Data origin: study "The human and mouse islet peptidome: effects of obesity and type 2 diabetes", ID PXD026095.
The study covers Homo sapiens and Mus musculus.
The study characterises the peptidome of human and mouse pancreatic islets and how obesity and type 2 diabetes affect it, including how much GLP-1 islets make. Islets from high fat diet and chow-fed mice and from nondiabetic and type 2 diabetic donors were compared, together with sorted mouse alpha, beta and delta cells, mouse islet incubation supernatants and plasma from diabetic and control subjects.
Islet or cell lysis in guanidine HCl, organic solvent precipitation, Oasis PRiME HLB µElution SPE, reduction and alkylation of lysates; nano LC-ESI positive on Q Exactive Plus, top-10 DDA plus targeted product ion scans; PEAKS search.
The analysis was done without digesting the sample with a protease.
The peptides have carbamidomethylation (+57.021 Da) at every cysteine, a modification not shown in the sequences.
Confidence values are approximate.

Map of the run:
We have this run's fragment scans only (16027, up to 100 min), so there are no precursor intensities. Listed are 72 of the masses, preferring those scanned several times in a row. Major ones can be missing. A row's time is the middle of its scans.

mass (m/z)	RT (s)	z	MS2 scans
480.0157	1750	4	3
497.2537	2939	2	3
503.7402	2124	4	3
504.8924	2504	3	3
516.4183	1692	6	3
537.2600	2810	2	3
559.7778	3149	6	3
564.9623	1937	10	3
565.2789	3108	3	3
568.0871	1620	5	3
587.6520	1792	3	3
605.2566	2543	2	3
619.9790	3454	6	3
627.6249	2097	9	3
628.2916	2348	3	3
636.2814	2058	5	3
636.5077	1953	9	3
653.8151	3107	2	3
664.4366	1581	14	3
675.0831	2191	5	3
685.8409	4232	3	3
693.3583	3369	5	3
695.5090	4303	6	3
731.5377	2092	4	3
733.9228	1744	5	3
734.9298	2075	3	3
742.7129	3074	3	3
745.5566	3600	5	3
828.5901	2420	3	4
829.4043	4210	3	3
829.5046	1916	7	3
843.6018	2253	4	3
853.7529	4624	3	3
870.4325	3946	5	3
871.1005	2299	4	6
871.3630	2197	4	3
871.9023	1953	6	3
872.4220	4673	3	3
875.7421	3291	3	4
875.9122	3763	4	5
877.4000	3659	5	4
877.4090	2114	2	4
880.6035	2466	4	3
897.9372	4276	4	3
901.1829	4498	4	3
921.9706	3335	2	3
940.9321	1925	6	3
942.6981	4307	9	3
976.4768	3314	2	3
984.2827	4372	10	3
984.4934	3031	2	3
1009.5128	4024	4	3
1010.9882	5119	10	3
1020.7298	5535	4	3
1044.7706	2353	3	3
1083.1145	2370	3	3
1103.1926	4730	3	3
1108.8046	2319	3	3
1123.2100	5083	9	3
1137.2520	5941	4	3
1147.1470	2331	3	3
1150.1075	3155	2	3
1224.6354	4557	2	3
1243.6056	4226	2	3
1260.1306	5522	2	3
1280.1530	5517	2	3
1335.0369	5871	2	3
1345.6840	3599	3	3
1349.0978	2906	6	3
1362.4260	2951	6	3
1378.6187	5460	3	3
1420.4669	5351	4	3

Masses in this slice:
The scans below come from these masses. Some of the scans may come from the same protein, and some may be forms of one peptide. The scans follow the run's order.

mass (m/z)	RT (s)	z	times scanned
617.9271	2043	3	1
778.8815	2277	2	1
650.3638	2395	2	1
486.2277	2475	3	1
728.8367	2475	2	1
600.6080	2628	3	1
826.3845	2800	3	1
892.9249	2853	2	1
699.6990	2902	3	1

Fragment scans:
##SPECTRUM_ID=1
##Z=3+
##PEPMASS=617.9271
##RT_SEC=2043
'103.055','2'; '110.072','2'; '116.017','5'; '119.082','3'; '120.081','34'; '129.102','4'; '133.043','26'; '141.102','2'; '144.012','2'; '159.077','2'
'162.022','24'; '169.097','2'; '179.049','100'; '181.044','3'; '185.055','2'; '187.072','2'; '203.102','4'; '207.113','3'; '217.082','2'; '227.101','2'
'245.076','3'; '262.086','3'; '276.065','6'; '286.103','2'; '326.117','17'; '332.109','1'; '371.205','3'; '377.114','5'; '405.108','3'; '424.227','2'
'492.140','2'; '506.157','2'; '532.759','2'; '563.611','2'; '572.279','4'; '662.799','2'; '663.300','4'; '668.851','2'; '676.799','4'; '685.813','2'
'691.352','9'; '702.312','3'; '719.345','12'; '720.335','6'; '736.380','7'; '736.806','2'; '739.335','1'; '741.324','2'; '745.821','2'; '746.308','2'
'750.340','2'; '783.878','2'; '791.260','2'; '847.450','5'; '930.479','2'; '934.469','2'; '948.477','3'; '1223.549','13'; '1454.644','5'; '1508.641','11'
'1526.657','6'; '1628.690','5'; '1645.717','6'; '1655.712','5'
Best hit: VDRSNFKTCDESSFC
Match confidence: almost certain
Alternative assignments: nothing close
Peak identities: 120.081 Imm-F | 133.043 Imm-C(cam) | 179.049 y1 | 217.082 ES internal | 245.076 DE internal | 262.086 TC internal | 276.065 CD internal | 326.117 y2 | 332.109 DES internal | 371.205 b3 | 377.114 TCD internal | 405.108 CDE internal | 424.227 b7++ | 492.140 CDES internal | 506.157 TCDE internal | 572.279 b5 | 676.799 b11++ | 691.352 a6 | 719.345 b6 | 847.450 b7 | 930.479 b8-H2O | 1223.549 b10 | 1508.641 b13-H2O | 1526.657 b13 | 1655.712 b14-H2O

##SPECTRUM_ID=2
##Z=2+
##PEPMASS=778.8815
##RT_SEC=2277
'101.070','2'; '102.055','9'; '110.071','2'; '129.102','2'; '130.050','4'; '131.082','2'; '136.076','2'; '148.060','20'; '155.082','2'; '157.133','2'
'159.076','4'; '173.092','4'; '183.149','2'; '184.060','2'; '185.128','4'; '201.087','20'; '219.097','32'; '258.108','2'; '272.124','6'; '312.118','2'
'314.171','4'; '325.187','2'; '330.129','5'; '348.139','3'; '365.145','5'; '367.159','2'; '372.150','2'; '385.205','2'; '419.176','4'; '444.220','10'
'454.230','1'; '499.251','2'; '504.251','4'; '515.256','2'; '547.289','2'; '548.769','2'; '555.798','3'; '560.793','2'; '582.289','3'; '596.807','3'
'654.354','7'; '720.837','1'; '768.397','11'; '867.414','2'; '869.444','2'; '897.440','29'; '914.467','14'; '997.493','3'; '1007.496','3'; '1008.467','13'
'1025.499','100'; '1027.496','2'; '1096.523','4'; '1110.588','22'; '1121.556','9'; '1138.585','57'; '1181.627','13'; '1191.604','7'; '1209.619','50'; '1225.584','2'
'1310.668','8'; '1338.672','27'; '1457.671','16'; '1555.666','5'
Best hit: SAERPLNEQIAEAE
Match confidence: almost certain
Alternative assignments: nothing close
Peak identities: 101.070 Imm-Q | 102.055 Imm-E | 130.050 y1-H2O | 131.082 a2 | 148.060 y1 | 157.133 IA-CO internal | 159.076 b2 | 185.128 IA internal | 201.087 y2-H2O | 219.097 y2 | 258.108 EQ internal | 272.124 AEA internal | 314.171 IAE internal | 325.187 PLN internal | 330.129 y3-H2O | 348.139 y3 | 372.150 NEQ internal | 385.205 IAEA internal | 419.176 y4 | 444.220 b4 | 454.230 PLNE internal | 504.251 b9-H2O++ | 560.793 b10-H2O++ | 582.289 PLNEQ internal | 654.354 b6 | 768.397 b7 | 869.444 a8 | 897.440 b8 | 1007.496 b9-H2O | 1008.467 b9-NH3 | 1025.499 b9 | 1096.523 y10-NH3 | 1110.588 a10 | 1121.556 b10-NH3 | 1138.585 b10 | 1181.627 a11 | 1191.604 b11-H2O | 1209.619 b11 | 1310.668 a12 | 1338.672 b12

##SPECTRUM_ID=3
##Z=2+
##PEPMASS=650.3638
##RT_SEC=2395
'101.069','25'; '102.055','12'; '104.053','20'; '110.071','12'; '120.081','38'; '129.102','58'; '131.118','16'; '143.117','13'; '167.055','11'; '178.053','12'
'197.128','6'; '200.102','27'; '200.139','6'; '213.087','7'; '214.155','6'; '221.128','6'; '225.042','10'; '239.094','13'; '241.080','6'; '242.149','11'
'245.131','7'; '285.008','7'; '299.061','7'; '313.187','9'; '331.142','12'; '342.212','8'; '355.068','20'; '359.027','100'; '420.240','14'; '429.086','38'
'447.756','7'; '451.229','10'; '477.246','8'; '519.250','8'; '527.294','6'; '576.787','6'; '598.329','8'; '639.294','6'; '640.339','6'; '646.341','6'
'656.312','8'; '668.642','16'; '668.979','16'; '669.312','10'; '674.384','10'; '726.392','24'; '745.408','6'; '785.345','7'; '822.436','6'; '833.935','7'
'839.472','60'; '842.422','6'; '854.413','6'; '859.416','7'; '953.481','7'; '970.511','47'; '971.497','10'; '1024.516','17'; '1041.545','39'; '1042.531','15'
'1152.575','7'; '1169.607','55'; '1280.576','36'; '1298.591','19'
Best hit: AKAAANAQLMAQI-(-0.98)
Match confidence: almost certain
Alternative assignments: nothing close
Peak identities: 101.069 Imm-Q | 104.053 Imm-M | 131.118 y1 | 200.139 b2 | 242.149 y2-NH3 | 313.187 y3-NH3 | 331.142 MAQ internal | 342.212 b4 | 420.240 b9++ | 477.246 b10-NH3++ | 527.294 b6 | 598.329 b7 | 726.392 b8 | 839.472 b9 | 953.481 b10-NH3 | 970.511 b10 | 1024.516 b11-NH3 | 1041.545 b11 | 1152.575 b12-NH3 | 1169.607 b12

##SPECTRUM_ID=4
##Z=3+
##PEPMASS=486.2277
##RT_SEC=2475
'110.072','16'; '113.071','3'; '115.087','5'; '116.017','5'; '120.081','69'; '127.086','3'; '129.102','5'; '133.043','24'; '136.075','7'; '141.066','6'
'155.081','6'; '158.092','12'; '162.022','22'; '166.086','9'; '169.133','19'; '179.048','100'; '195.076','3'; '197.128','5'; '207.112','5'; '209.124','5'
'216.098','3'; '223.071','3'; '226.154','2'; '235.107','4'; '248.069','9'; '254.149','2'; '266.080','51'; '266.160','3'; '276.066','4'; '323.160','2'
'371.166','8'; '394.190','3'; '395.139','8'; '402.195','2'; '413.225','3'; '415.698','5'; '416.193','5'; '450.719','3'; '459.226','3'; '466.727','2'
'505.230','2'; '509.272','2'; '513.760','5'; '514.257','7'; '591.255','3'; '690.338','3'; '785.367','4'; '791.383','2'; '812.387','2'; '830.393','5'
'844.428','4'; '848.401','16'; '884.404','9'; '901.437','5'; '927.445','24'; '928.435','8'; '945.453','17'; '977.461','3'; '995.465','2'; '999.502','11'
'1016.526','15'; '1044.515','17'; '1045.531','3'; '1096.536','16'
Best hit: HKFYNTGPVFSC
Match confidence: almost certain
Alternative assignments: nothing close
Peak identities: 110.072 Imm-H | 120.081 Imm-F | 127.086 GP-CO internal | 133.043 Imm-C(cam) | 136.075 Imm-Y | 155.081 GP internal | 169.133 PV-CO internal | 179.048 y1 | 197.128 PV internal | 207.112 FS-CO internal | 216.098 NT internal | 235.107 FS internal | 248.069 y2-H2O | 254.149 GPV internal | 266.080 y2 | 266.160 b2 | 395.139 y3-H2O | 413.225 b3 | 415.698 b7-H2O++ | 416.193 b7-NH3++ | 513.760 b9-H2O++ | 514.257 b9-NH3++ | 591.255 y5-H2O | 690.338 b5 | 791.383 b6 | 830.393 b7-H2O | 848.401 b7 | 927.445 b8-H2O | 928.435 b8-NH3 | 945.453 b8 | 1016.526 a9 | 1044.515 b9

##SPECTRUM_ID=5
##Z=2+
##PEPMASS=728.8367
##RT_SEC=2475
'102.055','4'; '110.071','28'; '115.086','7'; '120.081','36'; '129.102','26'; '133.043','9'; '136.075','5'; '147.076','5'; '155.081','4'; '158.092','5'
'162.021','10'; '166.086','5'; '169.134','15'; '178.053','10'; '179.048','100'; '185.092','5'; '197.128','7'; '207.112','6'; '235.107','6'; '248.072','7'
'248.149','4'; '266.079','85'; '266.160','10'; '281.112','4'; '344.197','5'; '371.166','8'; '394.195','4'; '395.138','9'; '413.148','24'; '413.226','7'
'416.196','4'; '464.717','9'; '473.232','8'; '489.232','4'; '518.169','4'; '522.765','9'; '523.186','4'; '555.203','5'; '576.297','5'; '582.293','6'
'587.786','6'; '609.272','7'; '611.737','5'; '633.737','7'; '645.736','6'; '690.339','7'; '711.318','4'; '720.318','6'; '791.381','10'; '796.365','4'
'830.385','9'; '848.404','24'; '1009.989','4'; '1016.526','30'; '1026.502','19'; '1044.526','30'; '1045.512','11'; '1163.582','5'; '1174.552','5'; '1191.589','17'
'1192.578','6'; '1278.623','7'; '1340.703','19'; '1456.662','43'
Same neutral mass as scan 4, in a different charge state and at about the same time. Recurring here: scan 4's b2, b3, b5, b6, b7, b9, y1 and y2.
Best hit: HKFYNTGPVFSC
Match confidence: almost certain
Alternative assignments: nothing close
Peak identities: 110.071 Imm-H | 120.081 Imm-F | 133.043 Imm-C(cam) | 136.075 Imm-Y | 155.081 GP internal | 169.134 PV-CO internal | 179.048 y1 | 197.128 PV internal | 207.112 FS-CO internal | 235.107 FS internal | 248.072 y2-H2O | 248.149 b2-H2O | 266.079 y2 | 266.160 b2 | 344.197 PVF internal | 395.138 y3-H2O | 413.148 y3 | 413.226 b3 | 416.196 b7-NH3++ | 464.717 b8-NH3++ | 473.232 b8++ | 522.765 b9++ | 576.297 b4 | 587.786 b10-NH3++ | 609.272 y5 | 690.339 b5 | 720.318 p-NH3++ | 791.381 b6 | 830.385 b7-H2O | 848.404 b7 | 1016.526 a9 | 1044.526 b9 | 1191.589 b10 | 1278.623 b11 | 1456.662 p

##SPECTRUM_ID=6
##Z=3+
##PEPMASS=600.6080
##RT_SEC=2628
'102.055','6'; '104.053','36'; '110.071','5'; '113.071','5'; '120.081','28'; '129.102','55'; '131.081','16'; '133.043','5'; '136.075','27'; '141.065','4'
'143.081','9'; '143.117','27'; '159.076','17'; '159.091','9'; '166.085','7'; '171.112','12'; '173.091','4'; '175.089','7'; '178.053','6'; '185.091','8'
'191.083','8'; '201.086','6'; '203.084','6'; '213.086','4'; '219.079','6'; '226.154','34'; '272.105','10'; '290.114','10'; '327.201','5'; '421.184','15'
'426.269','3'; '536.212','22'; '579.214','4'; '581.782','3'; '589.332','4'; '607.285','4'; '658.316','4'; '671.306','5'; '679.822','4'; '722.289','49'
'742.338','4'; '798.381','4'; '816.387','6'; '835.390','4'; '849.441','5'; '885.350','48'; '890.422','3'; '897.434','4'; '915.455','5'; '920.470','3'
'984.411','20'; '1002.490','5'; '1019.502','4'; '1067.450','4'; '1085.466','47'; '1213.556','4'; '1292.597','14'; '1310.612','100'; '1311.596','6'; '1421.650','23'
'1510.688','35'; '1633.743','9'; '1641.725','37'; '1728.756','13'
Best hit: ASMAEPKTVYWDRDM
Match confidence: almost certain
Alternative assignments: nothing close
Peak identities: 102.055 Imm-E | 104.053 Imm-M | 131.081 a2 | 136.075 Imm-Y | 141.065 b2-H2O | 159.076 b2 | 159.091 Imm-W | 173.091 AE-CO internal | 175.089 MA-CO internal | 191.083 SM-CO internal | 201.086 AE internal | 203.084 MA internal | 219.079 SM internal | 226.154 PK internal | 272.105 b3-H2O | 290.114 b3 | 327.201 PKT internal | 421.184 y3 | 426.269 PKTV internal | 536.212 y4 | 589.332 PKTVY internal | 607.285 y9++ | 722.289 y5 | 798.381 b8-H2O | 816.387 b8 | 885.350 y6 | 897.434 b9-H2O | 915.455 b9 | 984.411 y7 | 1067.450 y8-H2O | 1085.466 y8 | 1213.556 y9 | 1292.597 y10-H2O | 1310.612 y10 | 1421.650 y11-H2O | 1510.688 y12 | 1641.725 y13 | 1728.756 y14

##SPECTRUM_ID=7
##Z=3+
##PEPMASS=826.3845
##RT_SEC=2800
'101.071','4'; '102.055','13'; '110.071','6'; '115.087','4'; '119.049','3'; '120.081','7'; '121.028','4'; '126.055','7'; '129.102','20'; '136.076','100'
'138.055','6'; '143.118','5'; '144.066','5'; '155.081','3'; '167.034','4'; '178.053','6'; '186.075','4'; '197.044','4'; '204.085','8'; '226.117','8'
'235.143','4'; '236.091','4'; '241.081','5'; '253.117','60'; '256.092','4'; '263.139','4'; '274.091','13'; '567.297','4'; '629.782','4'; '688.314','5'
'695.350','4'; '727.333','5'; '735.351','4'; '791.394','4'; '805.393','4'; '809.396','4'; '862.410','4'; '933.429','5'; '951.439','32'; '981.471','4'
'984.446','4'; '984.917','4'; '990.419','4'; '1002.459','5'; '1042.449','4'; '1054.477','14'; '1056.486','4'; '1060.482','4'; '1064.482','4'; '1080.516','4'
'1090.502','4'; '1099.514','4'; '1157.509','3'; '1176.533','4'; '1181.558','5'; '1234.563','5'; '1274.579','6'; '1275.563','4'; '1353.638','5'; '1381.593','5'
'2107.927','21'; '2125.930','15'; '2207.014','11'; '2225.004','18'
Best hit: KVQYESSEPADFKVDEDGTVYA
Match confidence: highly likely
Alternative assignments: nothing close
Peak identities: 101.071 Imm-Q | 102.055 Imm-E | 120.081 Imm-F | 136.076 Imm-Y | 235.143 VY-CO internal | 253.117 y2 | 263.139 VY internal | 862.410 b15++ | 933.429 b8-H2O | 951.439 b8 | 984.446 b17++ | 1054.477 b19-H2O++ | 1234.563 b11 | 2107.927 b19-H2O | 2125.930 b19 | 2207.014 b20-H2O | 2225.004 b20

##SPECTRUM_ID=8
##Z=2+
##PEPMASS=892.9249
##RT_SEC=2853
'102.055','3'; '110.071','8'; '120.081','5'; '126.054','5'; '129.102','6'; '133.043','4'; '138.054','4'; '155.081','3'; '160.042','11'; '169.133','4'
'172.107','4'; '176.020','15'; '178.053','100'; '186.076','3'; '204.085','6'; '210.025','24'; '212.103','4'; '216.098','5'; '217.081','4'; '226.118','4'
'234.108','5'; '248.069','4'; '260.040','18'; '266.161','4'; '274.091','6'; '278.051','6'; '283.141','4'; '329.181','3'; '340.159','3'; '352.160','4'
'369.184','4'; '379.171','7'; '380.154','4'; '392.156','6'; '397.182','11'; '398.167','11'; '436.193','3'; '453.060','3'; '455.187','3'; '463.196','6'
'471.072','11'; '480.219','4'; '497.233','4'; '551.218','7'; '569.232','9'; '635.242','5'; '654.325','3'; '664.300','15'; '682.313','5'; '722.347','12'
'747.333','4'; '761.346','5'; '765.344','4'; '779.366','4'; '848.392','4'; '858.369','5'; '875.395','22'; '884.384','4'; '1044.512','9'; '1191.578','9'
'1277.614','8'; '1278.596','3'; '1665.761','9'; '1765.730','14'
Against scan 4, the neutral mass is about 328.17 Da heavier. Recurring here: that scan's b2, b7 and b9.
Best hit: HKFYNTGPVFSCLNT
Match confidence: highly likely
Alternative assignments: nothing close
Peak identities: 102.055 y1-H2O | 110.071 Imm-H | 120.081 Imm-F | 133.043 Imm-C(cam) | 216.098 y2-H2O | 217.081 y2-NH3 | 234.108 y2 | 266.161 b2 | 329.181 y3-H2O | 848.392 b7 | 1044.512 b9 | 1191.578 b10 | 1665.761 b14

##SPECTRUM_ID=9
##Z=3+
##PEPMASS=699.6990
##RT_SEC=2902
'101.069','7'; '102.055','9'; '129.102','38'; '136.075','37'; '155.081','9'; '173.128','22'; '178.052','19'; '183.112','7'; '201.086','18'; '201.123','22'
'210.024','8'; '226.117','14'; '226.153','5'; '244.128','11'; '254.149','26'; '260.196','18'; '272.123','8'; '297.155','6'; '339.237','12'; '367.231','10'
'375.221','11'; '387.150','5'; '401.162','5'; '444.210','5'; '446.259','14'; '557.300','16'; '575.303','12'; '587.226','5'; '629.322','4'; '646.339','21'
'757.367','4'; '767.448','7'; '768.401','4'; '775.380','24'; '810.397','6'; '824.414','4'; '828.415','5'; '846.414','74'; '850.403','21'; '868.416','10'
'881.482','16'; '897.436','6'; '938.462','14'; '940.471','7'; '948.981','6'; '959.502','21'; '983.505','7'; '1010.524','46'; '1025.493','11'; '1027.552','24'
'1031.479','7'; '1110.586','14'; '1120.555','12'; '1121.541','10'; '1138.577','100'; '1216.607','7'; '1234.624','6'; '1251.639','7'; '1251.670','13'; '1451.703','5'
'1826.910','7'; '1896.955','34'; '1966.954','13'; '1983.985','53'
Best hit: LSAERPLNEQIAEAEADKI
Match confidence: almost certain
Alternative assignments: nothing close
Peak identities: 101.069 Imm-Q | 102.055 Imm-E | 173.128 a2 | 183.112 b2-H2O | 201.086 AE internal | 201.123 b2 | 244.128 DK internal | 254.149 b3-H2O | 260.196 y2 | 272.123 AEA internal | 375.221 y3 | 387.150 AEAD internal | 401.162 AEAE internal | 444.210 EADK internal | 446.259 y4 | 557.300 b5 | 575.303 y5 | 646.339 y6 | 757.367 y7-H2O | 767.448 b7 | 775.380 y7 | 828.415 y8-H2O | 846.414 y8 | 881.482 b8 | 940.471 y17-NH3++ | 948.981 y17++ | 959.502 y9 | 983.505 b18++ | 1010.524 b9 | 1110.586 a10 | 1120.555 b10-H2O | 1121.541 b10-NH3 | 1138.577 b10 | 1216.607 y11 | 1234.624 b11-NH3 | 1251.670 b11 | 1896.955 y17 | 1966.954 y18-NH3 | 1983.985 y18

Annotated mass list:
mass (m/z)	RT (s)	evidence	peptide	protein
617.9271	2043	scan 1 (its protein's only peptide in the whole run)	VDRSNFKTCDESSFC	Ganab (rests on one peptide)
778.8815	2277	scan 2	SAERPLNEQIAEAE	Scg3
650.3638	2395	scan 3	AKAAANAQLMAQI-(-0.98)	Ucn3
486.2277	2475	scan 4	HKFYNTGPVFSC	Ucn3
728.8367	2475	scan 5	HKFYNTGPVFSC	Ucn3
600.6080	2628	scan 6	ASMAEPKTVYWDRDM	B2m
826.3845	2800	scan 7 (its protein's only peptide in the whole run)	KVQYESSEPADFKVDEDGTVYA	Cdh2 (rests on one peptide)
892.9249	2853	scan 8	HKFYNTGPVFSCLNT	Ucn3
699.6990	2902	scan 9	LSAERPLNEQIAEAEADKI	Scg3

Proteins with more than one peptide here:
- Scans 2 and 9: 2 peptides of Secretogranin-3 (Scg3, P47867, Mus musculus). These scans cover residues 39-57 of its 471 residues.
- Scans 3, 4, 5 and 8: 3 peptides of Urocortin-3 (Ucn3, Q924A4, Mus musculus). These scans cover residues 24-38 and 148-160 of its 164 residues.